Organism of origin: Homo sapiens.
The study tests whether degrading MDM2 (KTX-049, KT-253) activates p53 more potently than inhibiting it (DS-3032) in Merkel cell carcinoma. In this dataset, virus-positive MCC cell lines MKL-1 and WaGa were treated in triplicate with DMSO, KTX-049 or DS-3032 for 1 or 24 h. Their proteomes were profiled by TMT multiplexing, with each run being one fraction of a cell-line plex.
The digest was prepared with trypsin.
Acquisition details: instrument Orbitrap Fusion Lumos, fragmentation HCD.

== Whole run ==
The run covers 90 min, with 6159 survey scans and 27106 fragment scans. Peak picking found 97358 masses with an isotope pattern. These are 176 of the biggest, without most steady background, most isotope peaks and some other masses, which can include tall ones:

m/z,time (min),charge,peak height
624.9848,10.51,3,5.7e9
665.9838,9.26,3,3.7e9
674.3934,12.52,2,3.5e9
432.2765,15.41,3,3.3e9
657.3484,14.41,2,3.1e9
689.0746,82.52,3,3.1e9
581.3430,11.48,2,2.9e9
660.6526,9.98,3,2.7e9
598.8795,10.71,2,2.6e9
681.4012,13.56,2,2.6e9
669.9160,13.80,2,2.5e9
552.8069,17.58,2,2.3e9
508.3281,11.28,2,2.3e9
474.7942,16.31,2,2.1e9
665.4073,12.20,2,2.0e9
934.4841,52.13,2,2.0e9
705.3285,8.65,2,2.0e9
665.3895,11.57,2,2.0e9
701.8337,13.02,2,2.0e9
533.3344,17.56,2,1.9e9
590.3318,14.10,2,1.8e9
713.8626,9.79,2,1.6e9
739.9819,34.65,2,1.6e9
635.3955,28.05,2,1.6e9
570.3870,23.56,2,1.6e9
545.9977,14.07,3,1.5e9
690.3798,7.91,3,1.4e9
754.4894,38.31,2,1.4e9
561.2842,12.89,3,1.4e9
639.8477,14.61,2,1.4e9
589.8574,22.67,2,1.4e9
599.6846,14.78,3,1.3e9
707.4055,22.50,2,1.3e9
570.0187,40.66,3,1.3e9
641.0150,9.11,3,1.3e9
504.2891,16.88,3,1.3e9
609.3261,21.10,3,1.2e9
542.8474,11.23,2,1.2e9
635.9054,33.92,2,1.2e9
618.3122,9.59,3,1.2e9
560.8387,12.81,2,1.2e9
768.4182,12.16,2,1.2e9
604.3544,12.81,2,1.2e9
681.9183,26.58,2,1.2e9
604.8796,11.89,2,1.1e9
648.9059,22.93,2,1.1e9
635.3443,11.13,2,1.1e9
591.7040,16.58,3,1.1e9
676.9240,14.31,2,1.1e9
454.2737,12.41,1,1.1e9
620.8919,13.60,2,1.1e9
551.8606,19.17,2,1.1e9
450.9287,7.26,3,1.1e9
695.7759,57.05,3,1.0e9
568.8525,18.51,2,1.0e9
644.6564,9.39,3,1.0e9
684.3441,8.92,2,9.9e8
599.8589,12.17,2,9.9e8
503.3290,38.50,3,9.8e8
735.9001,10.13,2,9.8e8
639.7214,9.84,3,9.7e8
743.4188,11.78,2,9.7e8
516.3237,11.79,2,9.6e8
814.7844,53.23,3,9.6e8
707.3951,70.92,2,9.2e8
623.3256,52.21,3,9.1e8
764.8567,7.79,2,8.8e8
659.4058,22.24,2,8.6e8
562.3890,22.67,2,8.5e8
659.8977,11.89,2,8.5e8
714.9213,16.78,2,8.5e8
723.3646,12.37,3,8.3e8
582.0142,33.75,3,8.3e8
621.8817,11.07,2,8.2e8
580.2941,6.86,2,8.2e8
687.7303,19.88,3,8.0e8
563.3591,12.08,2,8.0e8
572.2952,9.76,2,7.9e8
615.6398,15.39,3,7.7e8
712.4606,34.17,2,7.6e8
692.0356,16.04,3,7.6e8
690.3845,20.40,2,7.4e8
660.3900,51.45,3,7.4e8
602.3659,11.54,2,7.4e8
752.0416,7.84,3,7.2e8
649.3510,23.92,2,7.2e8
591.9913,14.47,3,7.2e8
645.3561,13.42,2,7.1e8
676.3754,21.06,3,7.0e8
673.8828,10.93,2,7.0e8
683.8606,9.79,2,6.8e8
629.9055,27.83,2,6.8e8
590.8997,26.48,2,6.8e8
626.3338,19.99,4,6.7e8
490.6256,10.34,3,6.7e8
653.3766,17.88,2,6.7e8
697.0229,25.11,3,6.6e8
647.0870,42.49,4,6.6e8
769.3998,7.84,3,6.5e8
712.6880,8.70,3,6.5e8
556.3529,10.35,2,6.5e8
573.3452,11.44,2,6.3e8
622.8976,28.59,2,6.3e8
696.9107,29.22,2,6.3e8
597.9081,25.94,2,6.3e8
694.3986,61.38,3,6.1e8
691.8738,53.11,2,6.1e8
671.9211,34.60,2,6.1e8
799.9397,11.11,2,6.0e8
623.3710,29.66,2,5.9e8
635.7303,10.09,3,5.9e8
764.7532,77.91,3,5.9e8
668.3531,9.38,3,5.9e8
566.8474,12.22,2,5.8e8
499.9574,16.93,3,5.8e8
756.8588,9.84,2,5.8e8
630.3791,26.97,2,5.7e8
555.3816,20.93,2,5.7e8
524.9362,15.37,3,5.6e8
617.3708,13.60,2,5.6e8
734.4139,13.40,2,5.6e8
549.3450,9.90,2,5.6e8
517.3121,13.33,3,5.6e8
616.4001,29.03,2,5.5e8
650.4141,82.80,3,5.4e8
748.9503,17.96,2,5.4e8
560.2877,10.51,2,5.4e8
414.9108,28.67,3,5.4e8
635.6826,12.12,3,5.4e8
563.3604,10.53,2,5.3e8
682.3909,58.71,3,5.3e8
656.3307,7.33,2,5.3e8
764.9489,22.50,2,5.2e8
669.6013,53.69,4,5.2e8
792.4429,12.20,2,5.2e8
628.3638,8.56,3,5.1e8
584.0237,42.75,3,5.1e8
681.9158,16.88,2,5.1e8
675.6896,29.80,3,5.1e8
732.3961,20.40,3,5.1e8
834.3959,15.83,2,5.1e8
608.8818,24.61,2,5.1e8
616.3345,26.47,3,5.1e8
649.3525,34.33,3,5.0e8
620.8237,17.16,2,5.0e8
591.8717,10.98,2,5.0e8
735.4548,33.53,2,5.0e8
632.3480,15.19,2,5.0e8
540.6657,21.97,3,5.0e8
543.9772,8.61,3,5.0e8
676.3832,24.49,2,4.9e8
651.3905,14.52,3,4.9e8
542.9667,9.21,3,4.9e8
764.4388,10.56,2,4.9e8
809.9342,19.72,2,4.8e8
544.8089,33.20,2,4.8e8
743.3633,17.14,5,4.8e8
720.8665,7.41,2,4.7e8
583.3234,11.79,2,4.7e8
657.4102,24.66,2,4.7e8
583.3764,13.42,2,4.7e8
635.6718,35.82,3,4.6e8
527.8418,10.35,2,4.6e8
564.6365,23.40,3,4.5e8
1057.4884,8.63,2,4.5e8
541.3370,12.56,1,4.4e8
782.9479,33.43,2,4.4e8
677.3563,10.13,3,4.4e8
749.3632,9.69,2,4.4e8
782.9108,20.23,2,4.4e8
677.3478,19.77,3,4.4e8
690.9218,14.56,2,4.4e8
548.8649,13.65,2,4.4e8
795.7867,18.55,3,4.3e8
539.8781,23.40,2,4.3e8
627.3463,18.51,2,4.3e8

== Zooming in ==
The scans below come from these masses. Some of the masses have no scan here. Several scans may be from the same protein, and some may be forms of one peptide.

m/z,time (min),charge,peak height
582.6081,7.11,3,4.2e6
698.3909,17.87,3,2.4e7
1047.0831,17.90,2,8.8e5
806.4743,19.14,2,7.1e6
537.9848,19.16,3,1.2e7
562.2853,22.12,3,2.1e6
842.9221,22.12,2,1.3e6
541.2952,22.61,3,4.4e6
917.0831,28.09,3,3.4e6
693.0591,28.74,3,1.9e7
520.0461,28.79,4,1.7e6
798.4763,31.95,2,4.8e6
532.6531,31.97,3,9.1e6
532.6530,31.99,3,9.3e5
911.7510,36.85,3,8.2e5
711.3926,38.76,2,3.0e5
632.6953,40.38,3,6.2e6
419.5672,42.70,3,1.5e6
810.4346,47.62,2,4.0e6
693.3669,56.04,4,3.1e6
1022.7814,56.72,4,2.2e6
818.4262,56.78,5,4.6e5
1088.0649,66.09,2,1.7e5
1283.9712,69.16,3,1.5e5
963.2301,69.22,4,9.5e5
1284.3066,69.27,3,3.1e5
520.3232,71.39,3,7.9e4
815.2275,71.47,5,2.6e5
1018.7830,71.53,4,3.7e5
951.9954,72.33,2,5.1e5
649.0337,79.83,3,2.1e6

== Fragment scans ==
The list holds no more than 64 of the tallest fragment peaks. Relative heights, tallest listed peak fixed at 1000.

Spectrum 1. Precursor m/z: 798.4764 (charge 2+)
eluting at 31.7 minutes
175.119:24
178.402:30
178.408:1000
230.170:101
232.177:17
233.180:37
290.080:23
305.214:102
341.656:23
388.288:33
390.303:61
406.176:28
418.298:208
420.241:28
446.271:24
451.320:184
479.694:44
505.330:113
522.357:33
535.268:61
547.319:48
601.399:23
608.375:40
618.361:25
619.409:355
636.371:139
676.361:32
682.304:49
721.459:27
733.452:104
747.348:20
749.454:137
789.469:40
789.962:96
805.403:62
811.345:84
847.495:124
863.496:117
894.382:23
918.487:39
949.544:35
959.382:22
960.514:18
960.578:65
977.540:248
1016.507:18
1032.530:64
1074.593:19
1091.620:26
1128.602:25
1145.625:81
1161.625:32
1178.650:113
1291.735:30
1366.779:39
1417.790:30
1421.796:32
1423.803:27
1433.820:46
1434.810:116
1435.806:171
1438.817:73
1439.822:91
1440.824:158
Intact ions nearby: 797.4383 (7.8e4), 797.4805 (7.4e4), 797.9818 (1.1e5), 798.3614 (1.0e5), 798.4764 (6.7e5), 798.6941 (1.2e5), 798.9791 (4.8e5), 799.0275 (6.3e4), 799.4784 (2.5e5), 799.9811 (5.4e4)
Hits: {"[TMTpro]-ISMINNPAK[TMTpro]": "99%"}
What each peak is: y3 619.409, b6 977.540, b1 418.298, y1 451.320, b3 636.371, b4 749.454, y5 847.495, b5 863.496, b2 505.330, y8 1178.650, y4 733.452, intact tag 305.214, parent-17(2+) 789.962, b8 1145.625, y6 960.578, a1 390.303, a3 608.375, parent-18(2+) 789.469, a6 949.544, y2 522.357, y8-17 1161.625, a4 721.459, y7 1091.620, b3-18 618.361, b8-17 1128.602, y3-18 601.399, b7 1074.593, b6-17 960.514

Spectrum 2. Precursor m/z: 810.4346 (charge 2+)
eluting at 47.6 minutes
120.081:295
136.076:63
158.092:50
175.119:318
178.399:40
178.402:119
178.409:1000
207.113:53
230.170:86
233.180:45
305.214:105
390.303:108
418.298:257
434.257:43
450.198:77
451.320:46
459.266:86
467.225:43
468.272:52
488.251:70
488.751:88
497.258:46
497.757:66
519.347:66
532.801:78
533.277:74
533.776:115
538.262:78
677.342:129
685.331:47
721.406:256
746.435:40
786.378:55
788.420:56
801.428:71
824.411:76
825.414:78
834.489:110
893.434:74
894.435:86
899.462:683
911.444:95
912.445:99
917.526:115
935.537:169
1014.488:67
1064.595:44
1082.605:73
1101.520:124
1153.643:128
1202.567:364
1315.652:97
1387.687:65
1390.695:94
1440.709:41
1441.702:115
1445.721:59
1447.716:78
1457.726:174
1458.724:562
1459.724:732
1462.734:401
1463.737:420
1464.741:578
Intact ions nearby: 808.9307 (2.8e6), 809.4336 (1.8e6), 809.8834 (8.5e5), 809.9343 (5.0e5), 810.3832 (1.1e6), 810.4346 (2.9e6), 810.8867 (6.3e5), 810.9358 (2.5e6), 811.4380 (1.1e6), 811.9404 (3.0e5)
Hits: {"[TMTpro]-LTSDLTFAYER": "99%"}
What each peak is: y7 899.462, y10 1202.567, y1 175.119, imm(F) 120.081, b1 418.298, b4 721.406, b6 935.537, b8 1153.643, y9 1101.520, b6-18 917.526, b5 834.489, a1 390.303, intact tag 305.214, y4 538.262, y3-17 450.198, b7 1082.605, parent-18(2+) 801.428, y8 1014.488, b2 519.347, imm(Y) 136.076, y6 786.378, y1-17 158.092, y5 685.331, b7-18 1064.595, y3 467.225

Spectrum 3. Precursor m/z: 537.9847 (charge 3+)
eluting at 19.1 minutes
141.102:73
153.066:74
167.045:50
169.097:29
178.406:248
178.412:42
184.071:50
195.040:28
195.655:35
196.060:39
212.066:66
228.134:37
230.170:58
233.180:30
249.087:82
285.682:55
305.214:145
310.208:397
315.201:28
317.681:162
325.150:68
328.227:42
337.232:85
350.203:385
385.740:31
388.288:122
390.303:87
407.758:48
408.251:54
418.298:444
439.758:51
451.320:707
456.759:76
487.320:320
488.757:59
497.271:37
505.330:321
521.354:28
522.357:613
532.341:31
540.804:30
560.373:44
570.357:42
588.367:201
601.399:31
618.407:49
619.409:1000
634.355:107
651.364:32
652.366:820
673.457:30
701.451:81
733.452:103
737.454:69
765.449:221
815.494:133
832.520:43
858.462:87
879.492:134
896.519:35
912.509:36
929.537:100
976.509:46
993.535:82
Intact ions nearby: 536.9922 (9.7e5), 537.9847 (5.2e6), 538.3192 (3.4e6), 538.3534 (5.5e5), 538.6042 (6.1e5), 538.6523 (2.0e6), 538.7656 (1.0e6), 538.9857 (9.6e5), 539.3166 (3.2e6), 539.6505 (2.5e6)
Relative to scan 1, the neutral mass is about 15.99 Da heavier. Shared peaks include scan 1's b1, b2, y1, y2, y3 and y4. Shifted by that mass: that scan's b3 to 652.366, b4 to 765.449, b5 to 879.492, b6 to 993.535.
Hits: {"[TMTpro]-ISM[Oxidation]INNPAK[TMTpro]": "99%"}
What each peak is: y3 619.409, b3 652.366, y1 451.320, y2 522.357, b1 418.298, y3(2+) 310.208, b2 505.330, b2-18 487.320, b4 765.449, b3-64 588.367, intact tag 305.214, b5 879.492, b5-64 815.494, b3-18 634.355, y4 733.452, b6-64 929.537, a1 390.303, b6 993.535, b4-64 701.451, int(PA-28) 141.102, a4 737.454, b6-17 976.509, int(IN) 228.134, y3-18 601.399, int(PA) 169.097

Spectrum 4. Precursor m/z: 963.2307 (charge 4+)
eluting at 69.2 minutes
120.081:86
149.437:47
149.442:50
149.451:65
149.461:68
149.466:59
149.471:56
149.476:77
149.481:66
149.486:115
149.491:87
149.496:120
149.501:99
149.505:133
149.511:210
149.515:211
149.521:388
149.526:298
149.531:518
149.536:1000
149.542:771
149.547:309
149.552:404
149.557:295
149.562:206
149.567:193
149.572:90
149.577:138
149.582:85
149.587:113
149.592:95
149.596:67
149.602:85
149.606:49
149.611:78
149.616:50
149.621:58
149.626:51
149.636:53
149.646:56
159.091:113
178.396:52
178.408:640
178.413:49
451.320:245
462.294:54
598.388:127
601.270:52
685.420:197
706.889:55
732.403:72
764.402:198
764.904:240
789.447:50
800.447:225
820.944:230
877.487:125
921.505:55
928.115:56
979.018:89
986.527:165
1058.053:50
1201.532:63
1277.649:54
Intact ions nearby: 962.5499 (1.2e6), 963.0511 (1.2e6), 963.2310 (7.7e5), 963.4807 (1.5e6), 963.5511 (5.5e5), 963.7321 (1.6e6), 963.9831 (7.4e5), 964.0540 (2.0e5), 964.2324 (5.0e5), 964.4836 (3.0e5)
Hits: {"[TMTpro]-K[TMTpro]ADM[Oxidation]VNEDLLSDGTSENESGFWDSFK[TMTpro]": "90%"}
What each peak is: y1 451.320, b8(2+)+i 764.904, b9(2+) 820.944, y4 800.447, b8(2+) 764.402, y3 685.420, y5 986.527, y2 598.388, b10(2+) 877.487, imm(W) 159.091, imm(F) 120.081, b7(2+) 706.889, b3(2+) 462.294, y8 1277.649

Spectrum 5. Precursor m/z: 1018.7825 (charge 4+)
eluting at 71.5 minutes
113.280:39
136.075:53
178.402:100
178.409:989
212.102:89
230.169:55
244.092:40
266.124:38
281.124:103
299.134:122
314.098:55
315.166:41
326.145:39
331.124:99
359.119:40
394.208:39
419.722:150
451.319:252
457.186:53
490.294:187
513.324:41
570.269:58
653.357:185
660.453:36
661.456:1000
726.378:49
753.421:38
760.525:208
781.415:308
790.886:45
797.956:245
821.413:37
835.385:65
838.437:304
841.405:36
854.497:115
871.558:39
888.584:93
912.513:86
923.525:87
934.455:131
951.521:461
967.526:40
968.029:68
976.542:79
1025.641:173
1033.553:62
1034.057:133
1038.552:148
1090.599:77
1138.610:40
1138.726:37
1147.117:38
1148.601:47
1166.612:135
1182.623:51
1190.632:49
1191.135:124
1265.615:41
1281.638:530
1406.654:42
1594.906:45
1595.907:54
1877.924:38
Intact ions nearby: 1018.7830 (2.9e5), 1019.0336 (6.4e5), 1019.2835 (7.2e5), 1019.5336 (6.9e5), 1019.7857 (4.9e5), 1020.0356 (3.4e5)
Hits: {"[TMTpro]-GQYQGLSQDPNSLSNLDQDLPNNMIHQVPIK[TMTpro]": "99%"}
What each peak is: y3 661.456, b9 1281.638, b6 951.521, b4 781.415, b5 838.437, y1 451.319, y11(2+) 797.956, y4 760.525, b2 490.294, b3 653.357, y6 1025.641, b7 1038.552, b8 1166.612, y15(2+)+i 1034.057, y18(2+)+i 1191.135, int(PNS) 299.134, y12(2+) 854.497, int(PNS-18) 281.124, int(SQD) 331.124, y5 888.584, int(PN) 212.102, a6 923.525, y14-17(2+)+i 968.029, y15(2+) 1033.553, int(PNNMI) 570.269, y11+i 1595.907, int(PNNM) 457.186, imm(Y) 136.075, y18(2+) 1190.632, b8-18 1148.601, y11 1594.906, y6(2+) 513.324, int(NSL) 315.166, y14-17(2+) 967.526, int(QD) 244.092, int(DQD) 359.119, y17-17(2+) 1138.610, int(PNN) 326.145, y5-17 871.558, int(HQ) 266.124, a4 753.421, y17(2+) 1147.117, y7 1138.726, b5-17 821.413

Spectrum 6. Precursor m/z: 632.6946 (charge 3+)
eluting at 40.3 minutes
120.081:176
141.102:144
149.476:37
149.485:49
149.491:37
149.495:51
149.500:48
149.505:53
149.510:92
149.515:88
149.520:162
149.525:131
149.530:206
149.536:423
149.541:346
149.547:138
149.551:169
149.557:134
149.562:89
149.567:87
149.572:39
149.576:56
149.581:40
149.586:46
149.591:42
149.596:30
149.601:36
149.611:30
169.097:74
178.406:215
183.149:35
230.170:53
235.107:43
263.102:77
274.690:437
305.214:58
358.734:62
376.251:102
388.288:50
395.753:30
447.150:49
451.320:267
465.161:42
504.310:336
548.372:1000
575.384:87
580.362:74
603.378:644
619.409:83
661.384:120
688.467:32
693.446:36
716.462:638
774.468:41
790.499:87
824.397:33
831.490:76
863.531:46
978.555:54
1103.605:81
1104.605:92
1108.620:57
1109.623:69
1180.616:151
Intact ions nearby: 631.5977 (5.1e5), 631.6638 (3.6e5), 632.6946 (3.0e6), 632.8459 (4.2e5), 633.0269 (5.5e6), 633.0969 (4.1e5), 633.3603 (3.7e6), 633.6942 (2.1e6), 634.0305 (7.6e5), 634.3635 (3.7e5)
Hits: {"[TMTpro]-AQVIFDSDPAPK[TMTpro]": "99%"}
What each peak is: y2 548.372, b3 603.378, b4 716.462, y2(2+) 274.690, b2 504.310, y1 451.320, imm(F) 120.081, b8 1180.616, int(PA-28) 141.102, b1 376.251, a3 575.384, y3 619.409, int(FD) 263.102, y5 831.490, int(PA) 169.097, y4(2+) 358.734, intact tag 305.214, b6 978.555, b5 863.531, int(FD-28) 235.107, int(FDSD) 465.161, a4 688.467

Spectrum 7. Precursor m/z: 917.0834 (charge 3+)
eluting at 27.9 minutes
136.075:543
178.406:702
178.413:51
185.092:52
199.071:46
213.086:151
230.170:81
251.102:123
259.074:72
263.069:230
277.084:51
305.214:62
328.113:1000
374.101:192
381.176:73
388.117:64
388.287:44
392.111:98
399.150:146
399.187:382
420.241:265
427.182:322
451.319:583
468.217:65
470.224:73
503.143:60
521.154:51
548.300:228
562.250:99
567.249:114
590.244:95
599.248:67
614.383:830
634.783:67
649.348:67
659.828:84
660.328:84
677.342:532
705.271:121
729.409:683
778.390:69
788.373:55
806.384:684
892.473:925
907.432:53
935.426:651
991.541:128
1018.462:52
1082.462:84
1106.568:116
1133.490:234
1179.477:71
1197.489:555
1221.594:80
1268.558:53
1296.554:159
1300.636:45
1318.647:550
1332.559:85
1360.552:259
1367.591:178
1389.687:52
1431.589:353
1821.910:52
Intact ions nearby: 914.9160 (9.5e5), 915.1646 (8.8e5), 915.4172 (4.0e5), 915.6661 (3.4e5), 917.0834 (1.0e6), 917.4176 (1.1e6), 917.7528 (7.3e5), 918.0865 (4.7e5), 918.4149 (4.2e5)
Hits: {"[TMTpro]-DQEEEM[Oxidation]DYAPDDVYDYK[TMTpro]": "99%"}
What each peak is: int(PDD) 328.113, y4 892.473, y2 614.383, b4 806.384, y3 729.409, b5 935.426, y1 451.319, b7 1197.489, y8 1318.647, imm(Y) 136.075, b3 677.342, b9 1431.589, int(PDDV) 427.182, b1 420.241, b8 1360.552, b7-64 1133.490, int(M[Oxidation]D) 263.069, b2 548.300, int(EM[Oxidation]D-18) 374.101, b9-64 1367.591, b8-64 1296.554, int(PD) 213.086, int(APDD) 399.150, y5 991.541, int(PDDVYD) 705.271, y6 1106.568, int(EM[Oxidation]D) 392.111, int(PDDVY) 590.244, a8 1332.559, b6 1082.462, y8(2+) 659.828, y8(2+)+i 660.328, y7 1221.594, int(EM[Oxidation]-18) 259.074, b7-18 1179.477, a4 778.390, a3 649.348, intact tag 305.214, b4-18 788.373, a5 907.432, y9 1389.687, int(PD-28) 185.092, b6-64 1018.462, int(EM[Oxidation]) 277.084, int(EEM[Oxidation]D) 521.154, y8-18 1300.636

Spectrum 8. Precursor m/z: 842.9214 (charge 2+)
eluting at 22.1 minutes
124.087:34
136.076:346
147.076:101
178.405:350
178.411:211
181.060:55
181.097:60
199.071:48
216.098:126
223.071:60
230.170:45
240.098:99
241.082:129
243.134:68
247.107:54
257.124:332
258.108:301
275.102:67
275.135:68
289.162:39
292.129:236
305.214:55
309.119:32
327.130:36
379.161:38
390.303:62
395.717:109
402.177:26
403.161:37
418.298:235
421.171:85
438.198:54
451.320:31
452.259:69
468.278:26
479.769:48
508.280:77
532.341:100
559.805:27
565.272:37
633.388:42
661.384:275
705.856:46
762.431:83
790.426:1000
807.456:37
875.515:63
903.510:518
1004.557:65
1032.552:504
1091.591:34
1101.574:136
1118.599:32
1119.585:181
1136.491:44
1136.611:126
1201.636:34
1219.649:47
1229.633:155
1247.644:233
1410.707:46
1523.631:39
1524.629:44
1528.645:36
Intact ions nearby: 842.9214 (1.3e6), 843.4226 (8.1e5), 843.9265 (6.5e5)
Hits: {"[TMTpro]-INEELESQYQQ": "99%"}
What each peak is: b4 790.426, b5 903.510, b6 1032.552, imm(Y) 136.076, y2-18 257.124, y2-17 258.108, b3 661.384, int(QY) 292.129, b1 418.298, b8 1247.644, b7 1119.585, b8-18 1229.633, b7-18 1101.574, int(SQ) 216.098, y1 147.076, b2 532.341, y3-17 421.171, a4 762.431, int(EL) 243.134, y2 275.135, a6 1004.557, a5 875.515, a1 390.303, intact tag 305.214, y3 438.198, a8 1219.649, b9 1410.707, a3 633.388, int(SQY) 379.161, a7 1091.591

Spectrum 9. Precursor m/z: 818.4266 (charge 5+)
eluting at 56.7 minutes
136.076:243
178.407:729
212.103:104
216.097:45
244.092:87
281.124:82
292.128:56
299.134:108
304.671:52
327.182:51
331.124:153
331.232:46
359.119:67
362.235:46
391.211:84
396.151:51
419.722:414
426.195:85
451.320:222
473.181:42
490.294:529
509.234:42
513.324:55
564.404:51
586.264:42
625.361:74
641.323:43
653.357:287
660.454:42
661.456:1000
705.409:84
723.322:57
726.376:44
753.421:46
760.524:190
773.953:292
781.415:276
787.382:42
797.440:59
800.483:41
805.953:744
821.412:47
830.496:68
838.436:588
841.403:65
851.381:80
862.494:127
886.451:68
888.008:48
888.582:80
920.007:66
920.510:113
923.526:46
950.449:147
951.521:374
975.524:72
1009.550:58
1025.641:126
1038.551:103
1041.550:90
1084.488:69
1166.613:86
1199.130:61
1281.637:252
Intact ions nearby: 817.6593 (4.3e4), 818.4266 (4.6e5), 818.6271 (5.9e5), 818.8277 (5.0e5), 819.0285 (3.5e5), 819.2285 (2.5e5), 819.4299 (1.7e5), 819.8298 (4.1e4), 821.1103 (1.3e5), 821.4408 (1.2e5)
Relative to scan 5, this peptide measures about 16.00 Da heavier. The peaks in common include that scan's b8, b9, y1, y3, y4, y5, y6 and y6(2+). Moved by the same mass, divided by the ion's charge: that scan's y11(2+) to 805.953, y12(2+) to 862.494, y15(2+) to 1041.550.
Hits: {"[TMTpro]-GQYQGLSQDPNSLSNLDQDLPNNM[Oxidation]IHQVPIK[TMTpro]": "99%"}
What each peak is: y3 661.456, y11(2+) 805.953, b5 838.436, b2 490.294, b6 951.521, y11-64(2+) 773.953, b3 653.357, b4 781.415, b9 1281.637, imm(Y) 136.076, y1 451.320, y4 760.524, int(SQD) 331.124, y12(2+) 862.494, y6 1025.641, y13(2+)+i 920.510, int(PNS) 299.134, int(PN) 212.103, b7 1038.551, y15(2+) 1041.550, int(QD) 244.092, b8 1166.613, int(PNS-18) 281.124, y5 888.582, a3 625.361, y14-17(2+) 975.524, y12-64(2+) 830.496, int(DQD) 359.119, y13(2+) 920.007, y11-17(2+) 797.440, y15-64(2+) 1009.550, int(PNNM[Oxidation]IH) 723.322, int(QY) 292.128, y6(2+) 513.324, y2 564.404, y13-64(2+) 888.008, b5-17 821.412, a6 923.526, y3(2+) 331.232, a4 753.421, b1 362.235, int(SQ) 216.097, int(PNNM[Oxidation]I) 586.264, int(PNNM[Oxidation]) 473.181

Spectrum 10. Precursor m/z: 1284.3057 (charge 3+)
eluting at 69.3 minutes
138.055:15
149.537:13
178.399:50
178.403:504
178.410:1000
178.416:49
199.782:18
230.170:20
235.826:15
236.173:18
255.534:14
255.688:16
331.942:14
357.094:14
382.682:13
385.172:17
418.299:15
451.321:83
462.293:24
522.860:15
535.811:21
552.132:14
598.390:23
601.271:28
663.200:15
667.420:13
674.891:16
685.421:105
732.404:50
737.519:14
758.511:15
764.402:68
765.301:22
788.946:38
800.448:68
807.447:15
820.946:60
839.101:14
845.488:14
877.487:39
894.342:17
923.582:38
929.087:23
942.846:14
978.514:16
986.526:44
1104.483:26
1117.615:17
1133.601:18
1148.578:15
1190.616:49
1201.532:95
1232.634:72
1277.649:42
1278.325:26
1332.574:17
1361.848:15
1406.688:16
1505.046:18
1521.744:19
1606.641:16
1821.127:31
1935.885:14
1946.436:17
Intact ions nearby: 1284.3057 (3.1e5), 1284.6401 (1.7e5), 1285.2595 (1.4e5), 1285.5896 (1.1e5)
Hits: {"[TMTpro]-K[TMTpro]ADM[Oxidation]VNEDLLSDGTSENESGFWDSFK[TMTpro] via the M+1 peak": "98%"}
What each peak is: y3 685.421, y1 451.321, y4 800.448, b8(2+) 764.402, b9(2+) 820.946, y7 1190.616, y5 986.526, y8 1277.649, b10(2+) 877.487, b3 923.582, b3(2+) 462.293, y2 598.390, b4(2+) 535.811, y6 1133.601, y9 1406.688, b12(2+) 978.514, b1 737.519

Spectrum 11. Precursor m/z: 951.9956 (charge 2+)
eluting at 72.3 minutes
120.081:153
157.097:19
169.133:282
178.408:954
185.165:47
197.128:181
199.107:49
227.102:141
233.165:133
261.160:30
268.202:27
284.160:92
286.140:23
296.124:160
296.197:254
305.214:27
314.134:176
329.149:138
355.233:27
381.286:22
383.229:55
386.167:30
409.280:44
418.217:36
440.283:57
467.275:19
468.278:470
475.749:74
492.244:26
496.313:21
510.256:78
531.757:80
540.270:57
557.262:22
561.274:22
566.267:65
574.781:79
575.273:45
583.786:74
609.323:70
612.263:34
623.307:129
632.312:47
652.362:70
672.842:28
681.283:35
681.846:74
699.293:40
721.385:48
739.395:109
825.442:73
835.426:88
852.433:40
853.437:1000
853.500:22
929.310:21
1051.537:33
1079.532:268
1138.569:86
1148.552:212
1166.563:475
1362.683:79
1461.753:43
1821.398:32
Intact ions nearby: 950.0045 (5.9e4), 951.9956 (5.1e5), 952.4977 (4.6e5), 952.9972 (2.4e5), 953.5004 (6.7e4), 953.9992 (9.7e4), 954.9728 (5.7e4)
Hits: {"[TMTpro]-YPSSNPESPVVIFY": "99%"}
What each peak is: b5 853.437, b8 1166.563, b1 468.278, int(PV-28) 169.133, b7 1079.532, int(PVV) 296.197, b8-18 1148.552, int(PV) 197.128, int(PES) 314.134, int(PES-18) 296.124, imm(F) 120.081, int(PE) 227.102, y2 329.149, int(IF-28) 233.165, b4 739.395, int(SPV) 284.160, b5-18 835.426, a8 1138.569, b10 1362.683, int(PESPV) 510.256, a5 825.442, b3 652.362, int(PESPVV) 609.323, a1 440.283, int(SPVV) 383.229, int(PE-28) 199.107, b4-18 721.385, int(PVVI) 409.280, b11 1461.753, int(PSSNPE) 612.263, a7 1051.537, int(IF) 261.160, int(PSSN) 386.167, intact tag 305.214

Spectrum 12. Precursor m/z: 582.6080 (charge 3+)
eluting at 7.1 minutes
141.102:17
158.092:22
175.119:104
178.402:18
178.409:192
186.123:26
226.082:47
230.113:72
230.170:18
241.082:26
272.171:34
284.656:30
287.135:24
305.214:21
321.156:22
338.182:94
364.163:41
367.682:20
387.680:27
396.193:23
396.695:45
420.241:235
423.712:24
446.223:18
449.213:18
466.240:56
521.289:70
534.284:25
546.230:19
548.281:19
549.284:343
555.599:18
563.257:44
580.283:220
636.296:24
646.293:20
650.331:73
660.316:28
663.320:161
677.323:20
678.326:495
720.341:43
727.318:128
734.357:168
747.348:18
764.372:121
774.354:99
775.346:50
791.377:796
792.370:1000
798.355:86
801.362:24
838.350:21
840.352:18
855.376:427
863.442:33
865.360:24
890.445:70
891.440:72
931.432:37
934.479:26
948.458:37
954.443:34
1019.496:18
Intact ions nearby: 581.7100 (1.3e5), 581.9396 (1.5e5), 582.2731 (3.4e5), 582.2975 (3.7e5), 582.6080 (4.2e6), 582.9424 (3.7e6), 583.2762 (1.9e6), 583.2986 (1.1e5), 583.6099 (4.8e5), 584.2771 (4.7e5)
Hits: {"[TMTpro]-DEENVGAM[Oxidation]NQYR": "99%"}
What each peak is: b4 792.370, y7-64 791.377, b3 678.326, y7 855.376, b2 549.284, b1 420.241, y4 580.283, y6-64 734.357, y5-64 663.320, y5 727.318, a4 764.372, y1 175.119, b4-18 774.354, y2 338.182, y6 798.355, a3 650.331, b5 891.440, a2 521.289, y8-64 890.445, y3 466.240, b4-17 775.346, y4-17 563.257, y5(2+) 364.163, b6 948.458, b6-17 931.432, y8 954.443, a5 863.442, b3-18 660.316, y2-17 321.156, y1-17 158.092, y7-17 838.350, intact tag 305.214, y3-17 449.213, b7 1019.496

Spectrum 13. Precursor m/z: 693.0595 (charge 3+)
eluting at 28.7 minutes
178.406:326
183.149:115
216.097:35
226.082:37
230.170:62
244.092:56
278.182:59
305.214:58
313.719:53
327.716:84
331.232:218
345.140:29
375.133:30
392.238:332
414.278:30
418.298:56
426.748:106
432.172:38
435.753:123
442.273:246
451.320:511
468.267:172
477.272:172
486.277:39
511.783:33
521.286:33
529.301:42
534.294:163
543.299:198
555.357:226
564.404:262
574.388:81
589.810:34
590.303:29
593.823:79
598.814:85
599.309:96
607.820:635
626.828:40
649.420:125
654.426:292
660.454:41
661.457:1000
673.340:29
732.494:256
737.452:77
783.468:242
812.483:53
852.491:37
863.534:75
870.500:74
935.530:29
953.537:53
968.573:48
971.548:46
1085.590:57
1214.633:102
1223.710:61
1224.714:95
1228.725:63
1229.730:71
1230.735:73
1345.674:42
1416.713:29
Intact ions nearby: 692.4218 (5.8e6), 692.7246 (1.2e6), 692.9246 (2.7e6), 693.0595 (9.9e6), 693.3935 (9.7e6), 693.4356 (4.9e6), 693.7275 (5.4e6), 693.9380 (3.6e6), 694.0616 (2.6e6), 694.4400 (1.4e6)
Hits: {"[TMTpro]-HLVESTNEMAPLK[TMTpro]": "99%"}
What each peak is: y3 661.457, b8(2+) 607.820, y1 451.320, b4(2+) 392.238, b3 654.426, y2 564.404, y4 732.494, b1 442.273, b4 783.468, b2 555.357, y3(2+) 331.232, b7(2+) 543.299, b6-18(2+) 477.272, b7-18(2+) 534.294, b5(2+) 435.753, b5-18(2+) 426.748, b8 1214.633, b8-17(2+) 599.309, b8-18(2+) 598.814, b3(2+) 327.716, y5 863.534, b5 870.500, b2(2+) 278.182, intact tag 305.214, b7 1085.590, int(NE) 244.092, b6-18 953.537, b6 971.548, b9 1345.674, b6(2+) 486.277, int(ESTN) 432.172, int(NE-18) 226.082, b5-18 852.491, int(TN) 216.097, a1 414.278, int(NEM) 375.133, b10 1416.713, b9(2+) 673.340, int(TNE) 345.140
Apparently also in the isolation window: [TMTpro]-LGVYPTK[TMTpro] [z=2] - b3 574.388, y3 649.420, b4 737.452, y4 812.483, y6 968.573

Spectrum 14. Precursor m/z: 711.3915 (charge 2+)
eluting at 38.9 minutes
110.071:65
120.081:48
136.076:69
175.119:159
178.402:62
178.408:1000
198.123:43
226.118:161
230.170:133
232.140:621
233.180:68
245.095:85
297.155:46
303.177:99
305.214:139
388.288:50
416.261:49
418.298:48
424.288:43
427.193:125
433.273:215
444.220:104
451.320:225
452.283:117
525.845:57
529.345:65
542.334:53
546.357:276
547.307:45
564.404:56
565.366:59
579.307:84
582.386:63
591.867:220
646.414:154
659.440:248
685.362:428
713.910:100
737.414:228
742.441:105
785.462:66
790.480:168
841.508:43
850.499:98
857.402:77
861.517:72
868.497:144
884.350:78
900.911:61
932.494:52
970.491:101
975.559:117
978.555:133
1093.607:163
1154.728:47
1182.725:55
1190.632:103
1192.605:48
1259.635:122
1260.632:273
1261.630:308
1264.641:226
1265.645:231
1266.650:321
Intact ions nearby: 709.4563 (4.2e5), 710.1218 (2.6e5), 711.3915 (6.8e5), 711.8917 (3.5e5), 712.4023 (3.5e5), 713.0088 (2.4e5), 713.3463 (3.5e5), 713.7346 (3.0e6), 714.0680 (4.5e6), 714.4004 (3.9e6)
Hits: {"[TMTpro]-FLGDLQPDGR": "99%"}
What each peak is: y2 232.140, y6 685.362, b4 737.414, y1 175.119, intact tag 305.214, b6 978.555, y4-17 427.193, b1 452.283, y4 444.220, b8 1190.632, y9 970.491, b5 850.499, y8 857.402, b2 565.366, imm(F) 120.081, a1 424.288

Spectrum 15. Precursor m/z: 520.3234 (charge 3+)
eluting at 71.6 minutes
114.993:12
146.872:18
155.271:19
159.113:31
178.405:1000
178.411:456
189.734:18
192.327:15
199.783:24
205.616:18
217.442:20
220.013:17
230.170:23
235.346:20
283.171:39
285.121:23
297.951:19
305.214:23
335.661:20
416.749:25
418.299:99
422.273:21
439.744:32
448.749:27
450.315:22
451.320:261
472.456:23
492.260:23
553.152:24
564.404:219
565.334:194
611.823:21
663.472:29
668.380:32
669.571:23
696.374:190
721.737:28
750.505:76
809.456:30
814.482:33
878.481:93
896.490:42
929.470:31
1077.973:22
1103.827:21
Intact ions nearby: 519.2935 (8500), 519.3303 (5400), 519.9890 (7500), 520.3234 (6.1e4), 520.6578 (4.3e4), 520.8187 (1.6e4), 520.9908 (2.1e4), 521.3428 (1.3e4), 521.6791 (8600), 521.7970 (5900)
Hits: {"[TMTpro]-IM[Oxidation]MLSVLK[TMTpro]": "99%"}
What each peak is: y1 451.320, y2 564.404, b2 565.334, b3 696.374, b1 418.299, b5-18 878.481, y4 750.505, b5 896.490, a3 668.380, b4 809.456, y3 663.472, intact tag 305.214

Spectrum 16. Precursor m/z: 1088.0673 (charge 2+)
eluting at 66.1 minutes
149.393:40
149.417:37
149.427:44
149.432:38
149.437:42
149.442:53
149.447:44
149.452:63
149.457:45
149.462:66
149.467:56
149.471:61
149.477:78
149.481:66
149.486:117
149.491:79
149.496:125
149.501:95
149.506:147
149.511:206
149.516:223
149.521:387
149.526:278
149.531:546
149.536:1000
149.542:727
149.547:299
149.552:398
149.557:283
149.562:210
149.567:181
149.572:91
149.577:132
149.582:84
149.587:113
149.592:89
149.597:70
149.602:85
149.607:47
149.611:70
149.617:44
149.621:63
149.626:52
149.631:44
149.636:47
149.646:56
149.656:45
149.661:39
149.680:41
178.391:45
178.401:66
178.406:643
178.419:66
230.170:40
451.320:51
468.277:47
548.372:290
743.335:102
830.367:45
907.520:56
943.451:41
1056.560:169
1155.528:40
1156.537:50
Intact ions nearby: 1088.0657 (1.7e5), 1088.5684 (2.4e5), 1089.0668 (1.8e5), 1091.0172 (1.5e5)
Hits: {"[TMTpro]-YC[Carbamidomethyl]N[Deamidated]SLPDIPFDPK[TMTpro]": "80%"}
What each peak is: y2 548.372, b3 743.335, y5 907.520, y1 451.320, b7+i 1156.537, b1 468.277, b4 830.367, b5 943.451, b7 1155.528

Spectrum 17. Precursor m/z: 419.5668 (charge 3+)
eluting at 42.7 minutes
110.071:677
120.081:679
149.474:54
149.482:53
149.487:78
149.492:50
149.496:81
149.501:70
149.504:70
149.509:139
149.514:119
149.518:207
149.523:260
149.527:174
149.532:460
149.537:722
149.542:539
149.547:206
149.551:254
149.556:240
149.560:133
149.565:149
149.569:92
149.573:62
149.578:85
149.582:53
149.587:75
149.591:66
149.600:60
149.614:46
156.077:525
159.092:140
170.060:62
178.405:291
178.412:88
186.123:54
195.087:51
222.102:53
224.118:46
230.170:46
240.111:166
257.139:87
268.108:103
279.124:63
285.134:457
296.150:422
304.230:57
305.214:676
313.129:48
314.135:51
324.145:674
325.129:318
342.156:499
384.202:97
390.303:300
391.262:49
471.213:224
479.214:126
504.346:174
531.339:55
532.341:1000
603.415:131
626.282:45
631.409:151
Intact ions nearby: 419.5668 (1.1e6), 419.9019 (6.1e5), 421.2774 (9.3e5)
Hits: {"[TMTpro]-LNVFHWH": "95%"}
What each peak is: b2 532.341, imm(F) 120.081, imm(H) 110.071, intact tag 305.214, y2-18 324.145, y1 156.077, y2 342.156, a1 390.303, int(FHW) 471.213, a2 504.346, y3(2+) 240.111, b3 631.409, imm(W) 159.092, a3 603.415, y3 479.214, int(VFH) 384.202, y4 626.282

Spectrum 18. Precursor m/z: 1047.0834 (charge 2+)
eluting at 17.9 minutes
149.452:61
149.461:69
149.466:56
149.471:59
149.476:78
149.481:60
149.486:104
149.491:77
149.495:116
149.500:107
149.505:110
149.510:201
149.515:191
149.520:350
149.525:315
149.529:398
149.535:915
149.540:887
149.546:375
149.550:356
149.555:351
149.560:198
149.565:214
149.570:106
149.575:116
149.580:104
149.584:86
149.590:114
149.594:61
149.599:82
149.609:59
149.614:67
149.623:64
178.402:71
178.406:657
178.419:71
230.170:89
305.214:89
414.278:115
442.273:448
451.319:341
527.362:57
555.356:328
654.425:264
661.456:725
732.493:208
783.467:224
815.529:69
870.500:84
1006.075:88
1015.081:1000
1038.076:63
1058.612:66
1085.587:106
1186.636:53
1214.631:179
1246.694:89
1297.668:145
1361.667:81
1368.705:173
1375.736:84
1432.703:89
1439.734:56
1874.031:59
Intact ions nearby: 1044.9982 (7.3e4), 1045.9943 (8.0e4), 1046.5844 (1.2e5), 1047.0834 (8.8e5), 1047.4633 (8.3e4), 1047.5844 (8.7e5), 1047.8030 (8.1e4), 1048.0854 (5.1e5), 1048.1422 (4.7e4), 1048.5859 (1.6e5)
Against scan 13, the neutral mass is about 16.00 Da heavier. The peaks in common include that scan's b3, b4, b5, b7, b8, y1, y3 and y4. Moved by the same mass: that scan's b9 to 1361.667, b10 to 1432.703.
Hits: {"[TMTpro]-HLVESTNEM[Oxidation]APLK[TMTpro]": "99%"}
What each peak is: parent-64(2+) 1015.081, y3 661.456, b1 442.273, y1 451.319, b2 555.356, b3 654.425, b4 783.467, y4 732.493, b8 1214.631, b10-64 1368.705, b9-64 1297.668, a1 414.278, b7 1085.587, y9-64 1246.694, b10 1432.703, intact tag 305.214, b5 870.500, y10-64 1375.736, b9 1361.667, y5-64 815.529, y7-64 1058.612, parent-18(2+) 1038.076, a2 527.362, y10 1439.734, a8 1186.636

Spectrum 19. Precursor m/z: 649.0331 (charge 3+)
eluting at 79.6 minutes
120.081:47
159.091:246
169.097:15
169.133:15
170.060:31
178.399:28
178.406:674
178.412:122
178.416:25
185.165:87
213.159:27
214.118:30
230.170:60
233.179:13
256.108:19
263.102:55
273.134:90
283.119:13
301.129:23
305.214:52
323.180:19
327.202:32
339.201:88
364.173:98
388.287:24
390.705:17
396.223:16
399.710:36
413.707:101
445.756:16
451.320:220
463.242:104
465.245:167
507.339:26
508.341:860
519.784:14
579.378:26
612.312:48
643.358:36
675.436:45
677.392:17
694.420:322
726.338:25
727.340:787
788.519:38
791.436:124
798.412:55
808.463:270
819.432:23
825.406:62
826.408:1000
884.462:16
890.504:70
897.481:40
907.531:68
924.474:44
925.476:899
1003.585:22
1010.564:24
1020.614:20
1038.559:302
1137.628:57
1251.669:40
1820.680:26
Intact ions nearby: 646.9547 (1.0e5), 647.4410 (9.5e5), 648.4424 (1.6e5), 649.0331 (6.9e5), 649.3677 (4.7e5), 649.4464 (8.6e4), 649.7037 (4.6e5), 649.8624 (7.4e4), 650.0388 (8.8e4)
Hits: {"[TMTpro]-C[Carbamidomethyl]FDVVLVNWGK[TMTpro]": "99%"}
What each peak is: b4 826.408, b5 925.476, y2 508.341, b3 727.340, y3 694.420, b6 1038.559, y4 808.463, imm(W) 159.091, y1 451.320, b1 465.245, y4-17 791.436, int(NW-28) 273.134, y3-17(2+) 339.201, int(VL-28) 185.165, y5-17 890.504, y5 907.531, b7 1137.628, int(FD) 263.102, a4 798.412, intact tag 305.214, b2 612.312, imm(F) 120.081, b8 1251.669, a5 897.481, parent-17(3+) 643.358, int(LVN) 327.202, int(VN) 214.118, int(VL) 213.159, a6 1010.564, int(NW) 301.129, y6-17 1003.585, y6 1020.614, y3-17 677.392, y5-17(2+) 445.756, y4-17(2+) 396.223

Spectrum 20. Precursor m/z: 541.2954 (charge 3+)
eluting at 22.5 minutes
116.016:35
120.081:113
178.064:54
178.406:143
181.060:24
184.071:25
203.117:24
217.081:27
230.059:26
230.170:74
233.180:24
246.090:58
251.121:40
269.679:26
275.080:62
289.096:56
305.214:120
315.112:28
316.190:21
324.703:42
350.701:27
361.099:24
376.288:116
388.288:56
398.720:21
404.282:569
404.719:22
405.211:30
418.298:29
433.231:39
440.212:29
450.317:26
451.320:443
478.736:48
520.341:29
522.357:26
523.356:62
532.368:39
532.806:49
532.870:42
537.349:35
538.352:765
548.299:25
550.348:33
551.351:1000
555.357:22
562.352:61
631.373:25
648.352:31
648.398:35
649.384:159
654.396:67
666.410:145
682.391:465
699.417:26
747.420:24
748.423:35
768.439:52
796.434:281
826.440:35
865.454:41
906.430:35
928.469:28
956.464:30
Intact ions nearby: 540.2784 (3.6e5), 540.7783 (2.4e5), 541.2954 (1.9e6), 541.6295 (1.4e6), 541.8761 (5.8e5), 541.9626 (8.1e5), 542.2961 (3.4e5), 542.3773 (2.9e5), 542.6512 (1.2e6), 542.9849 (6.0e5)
Hits: {"[TMTpro]-VFMNC[Carbamidomethyl]QSK[TMTpro]": "99%"}
What each peak is: b2 551.351, y2 538.352, b1 404.282, b3 682.391, y1 451.320, b4 796.434, y3-17 649.384, y3 666.410, intact tag 305.214, a1 376.288, imm(F) 120.081, a3 654.396, int(NC[Carbamidomethyl]) 275.080, a2 523.356, int(MN) 246.090, int(C[Carbamidomethyl]Q) 289.096, a4 768.439, y3-18(2+) 324.703, y4 826.440, y3-18 648.398, y4-17(2+) 405.211, b5 956.464, y2-18 520.341, a5 928.469, y2(2+) 269.679, y4-18(2+) 404.719

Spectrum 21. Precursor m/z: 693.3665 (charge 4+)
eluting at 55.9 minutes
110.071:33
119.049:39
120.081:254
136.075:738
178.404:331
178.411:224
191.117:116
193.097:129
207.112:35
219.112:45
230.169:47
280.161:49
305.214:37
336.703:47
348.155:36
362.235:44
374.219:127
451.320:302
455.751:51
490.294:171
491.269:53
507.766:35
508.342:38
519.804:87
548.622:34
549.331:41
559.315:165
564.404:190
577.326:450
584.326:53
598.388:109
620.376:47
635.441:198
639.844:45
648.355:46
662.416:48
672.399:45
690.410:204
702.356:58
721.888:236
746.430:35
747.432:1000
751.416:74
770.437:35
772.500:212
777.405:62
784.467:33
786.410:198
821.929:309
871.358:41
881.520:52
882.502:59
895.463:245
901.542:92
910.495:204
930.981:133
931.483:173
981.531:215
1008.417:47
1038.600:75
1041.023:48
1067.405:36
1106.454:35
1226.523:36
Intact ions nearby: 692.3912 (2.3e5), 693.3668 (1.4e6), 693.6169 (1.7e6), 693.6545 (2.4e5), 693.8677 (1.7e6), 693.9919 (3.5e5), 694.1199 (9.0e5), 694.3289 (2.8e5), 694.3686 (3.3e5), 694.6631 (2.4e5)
Hits: {"[TMTpro]-GQSLGYAFAEFQEHEHALK[TMTpro]": "99%"}
What each peak is: b5 747.432, imm(Y) 136.075, b3 577.326, y11(2+) 821.929, y1 451.320, imm(F) 120.081, y12(2+) 895.463, y9(2+) 721.888, b7 981.531, y4 772.500, b4 690.410, b6 910.495, y3 635.441, y10(2+) 786.410, y2 564.404, y13(2+)+i 931.483, b2 490.294, b3-18 559.315, y13(2+) 930.981, int(AF-28) 191.117, y5 901.542, y6(2+) 519.804, y6 1038.600, y10-18(2+) 777.405, a6 882.502, y7(2+) 584.326, a4 662.416, y15(2+) 1041.023, y8(2+) 648.355, int(AF) 219.112, b4-18 672.399, y8-17(2+) 639.844, b1 362.235, a3 549.331, intact tag 305.214, int(FAE) 348.155, imm(H) 110.071

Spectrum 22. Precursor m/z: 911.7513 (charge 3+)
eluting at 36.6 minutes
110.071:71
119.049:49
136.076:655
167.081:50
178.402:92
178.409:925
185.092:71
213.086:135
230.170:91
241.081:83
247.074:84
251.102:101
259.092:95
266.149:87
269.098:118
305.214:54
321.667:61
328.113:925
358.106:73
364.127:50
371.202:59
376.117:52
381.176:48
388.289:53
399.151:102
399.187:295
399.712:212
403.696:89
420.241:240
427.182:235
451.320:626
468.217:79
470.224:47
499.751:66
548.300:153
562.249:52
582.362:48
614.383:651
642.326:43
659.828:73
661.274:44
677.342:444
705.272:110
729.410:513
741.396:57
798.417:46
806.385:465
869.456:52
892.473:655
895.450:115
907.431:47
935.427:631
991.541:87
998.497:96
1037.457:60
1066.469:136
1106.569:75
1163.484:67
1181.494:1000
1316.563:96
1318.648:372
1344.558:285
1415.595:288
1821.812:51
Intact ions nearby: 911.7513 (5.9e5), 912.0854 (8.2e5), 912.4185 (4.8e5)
Relative to scan 7, this peptide measures about 16.00 Da lighter. The peaks in common include scan 7's y1, y2, y3, y4, y5, y6, y8 and y8(2+). Moved by the same mass: that scan's b6 to 1066.469, b7 to 1181.494, b8 to 1344.558, b9 to 1415.595.
Hits: {"[TMTpro]-DQEEEMDYAPDDVYDYK[TMTpro]": "99%"}
What each peak is: b7 1181.494, int(PDD) 328.113, imm(Y) 136.076, y4 892.473, y2 614.383, b5 935.427, y1 451.320, y3 729.410, b4 806.385, b3 677.342, y8 1318.648, b9 1415.595, b8 1344.558, b1 420.241, int(PDDV) 427.182, b2 548.300, b6 1066.469, int(PD) 213.086, int(PDDVYD) 705.272, int(APDD) 399.151, a8 1316.563, int(EE) 259.092, y5 991.541, int(MD) 247.074, int(EE-18) 241.081, y6 1106.569, int(EMD-18) 358.106, y8(2+) 659.828, int(PD-28) 185.092, b7-18 1163.484, intact tag 305.214, int(EMD) 376.117, a5 907.431

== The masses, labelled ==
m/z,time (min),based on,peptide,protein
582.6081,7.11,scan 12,[TMTpro]-DEENVGAM[Oxidation]NQYR,RIOK2
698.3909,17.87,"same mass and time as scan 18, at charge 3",[TMTpro]-HLVESTNEM[Oxidation]APLK[TMTpro],UGGT1
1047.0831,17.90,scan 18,[TMTpro]-HLVESTNEM[Oxidation]APLK[TMTpro],UGGT1
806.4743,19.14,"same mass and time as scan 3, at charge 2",[TMTpro]-ISM[Oxidation]INNPAK[TMTpro],UGGT1
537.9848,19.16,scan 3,[TMTpro]-ISM[Oxidation]INNPAK[TMTpro],UGGT1
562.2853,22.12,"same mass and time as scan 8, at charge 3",[TMTpro]-INEELESQYQQ,SMAP
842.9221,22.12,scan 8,[TMTpro]-INEELESQYQQ,SMAP
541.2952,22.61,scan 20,[TMTpro]-VFMNC[Carbamidomethyl]QSK[TMTpro],UGGT1
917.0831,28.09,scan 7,[TMTpro]-DQEEEM[Oxidation]DYAPDDVYDYK[TMTpro],PAF1
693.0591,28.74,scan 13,[TMTpro]-HLVESTNEMAPLK[TMTpro],UGGT1
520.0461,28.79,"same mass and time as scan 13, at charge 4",[TMTpro]-HLVESTNEMAPLK[TMTpro],UGGT1
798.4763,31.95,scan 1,[TMTpro]-ISMINNPAK[TMTpro],UGGT1
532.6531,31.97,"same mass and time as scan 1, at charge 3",[TMTpro]-ISMINNPAK[TMTpro],UGGT1
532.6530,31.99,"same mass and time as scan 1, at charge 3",[TMTpro]-ISMINNPAK[TMTpro],UGGT1
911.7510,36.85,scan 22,[TMTpro]-DQEEEMDYAPDDVYDYK[TMTpro],PAF1
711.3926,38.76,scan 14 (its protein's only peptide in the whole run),[TMTpro]-FLGDLQPDGR,MPND (rests on one peptide)
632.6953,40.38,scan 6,[TMTpro]-AQVIFDSDPAPK[TMTpro],PAF1
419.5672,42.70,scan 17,[TMTpro]-LNVFHWH,HEXA
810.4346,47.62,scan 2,[TMTpro]-LTSDLTFAYER,HEXA
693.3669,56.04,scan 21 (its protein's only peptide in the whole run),[TMTpro]-GQSLGYAFAEFQEHEHALK[TMTpro],RBM28 (rests on one peptide)
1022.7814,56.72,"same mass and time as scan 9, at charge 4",[TMTpro]-GQYQGLSQDPNSLSNLDQDLPNNM[Oxidation]IHQVPIK[TMTpro],UGGT1
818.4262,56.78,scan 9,[TMTpro]-GQYQGLSQDPNSLSNLDQDLPNNM[Oxidation]IHQVPIK[TMTpro],UGGT1
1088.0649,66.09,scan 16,[TMTpro]-YC[Carbamidomethyl]N[Deamidated]SLPDIPFDPK[TMTpro] (uncertain),"PAF1, if the peptide is right"
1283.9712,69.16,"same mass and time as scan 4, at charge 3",[TMTpro]-K[TMTpro]ADM[Oxidation]VNEDLLSDGTSENESGFWDSFK[TMTpro],UGGT1
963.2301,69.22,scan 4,[TMTpro]-K[TMTpro]ADM[Oxidation]VNEDLLSDGTSENESGFWDSFK[TMTpro],UGGT1
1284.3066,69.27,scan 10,[TMTpro]-K[TMTpro]ADM[Oxidation]VNEDLLSDGTSENESGFWDSFK[TMTpro] via the M+1 peak,UGGT1
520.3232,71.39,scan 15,[TMTpro]-IM[Oxidation]MLSVLK[TMTpro],UGGT1
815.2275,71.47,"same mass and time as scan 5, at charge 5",[TMTpro]-GQYQGLSQDPNSLSNLDQDLPNNMIHQVPIK[TMTpro],UGGT1
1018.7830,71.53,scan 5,[TMTpro]-GQYQGLSQDPNSLSNLDQDLPNNMIHQVPIK[TMTpro],UGGT1
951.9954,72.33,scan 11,[TMTpro]-YPSSNPESPVVIFY,UGGT1
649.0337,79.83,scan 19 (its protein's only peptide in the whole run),[TMTpro]-C[Carbamidomethyl]FDVVLVNWGK[TMTpro],KATNB1 (rests on one peptide)

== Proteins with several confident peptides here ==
- Scans 1, 3, 4, 5, 9, 10, 11, 13, 15, 18 and 20: 7 peptides of UDP-glucose:glycoprotein glucosyltransferase 1 (UGGT1, Q9NYU2). These scans cover residues 186-199, 307-319, 793-801, 1020-1027, 1212-1237, 1273-1280 and 1436-1466 of its 1555 residues.
- Scans 2 and 17: 2 peptides of Beta-hexosaminidase subunit alpha (HEXA, P06865). These scans cover residues 198-204 and 489-499 of its 529 residues.
- Scans 6, 7 and 22: 2 peptides of RNA polymerase II-associated factor 1 homolog (PAF1, Q8N7H5). These scans cover residues 219-230 and 274-290 of its 531 residues. Scan 16 may belong here too.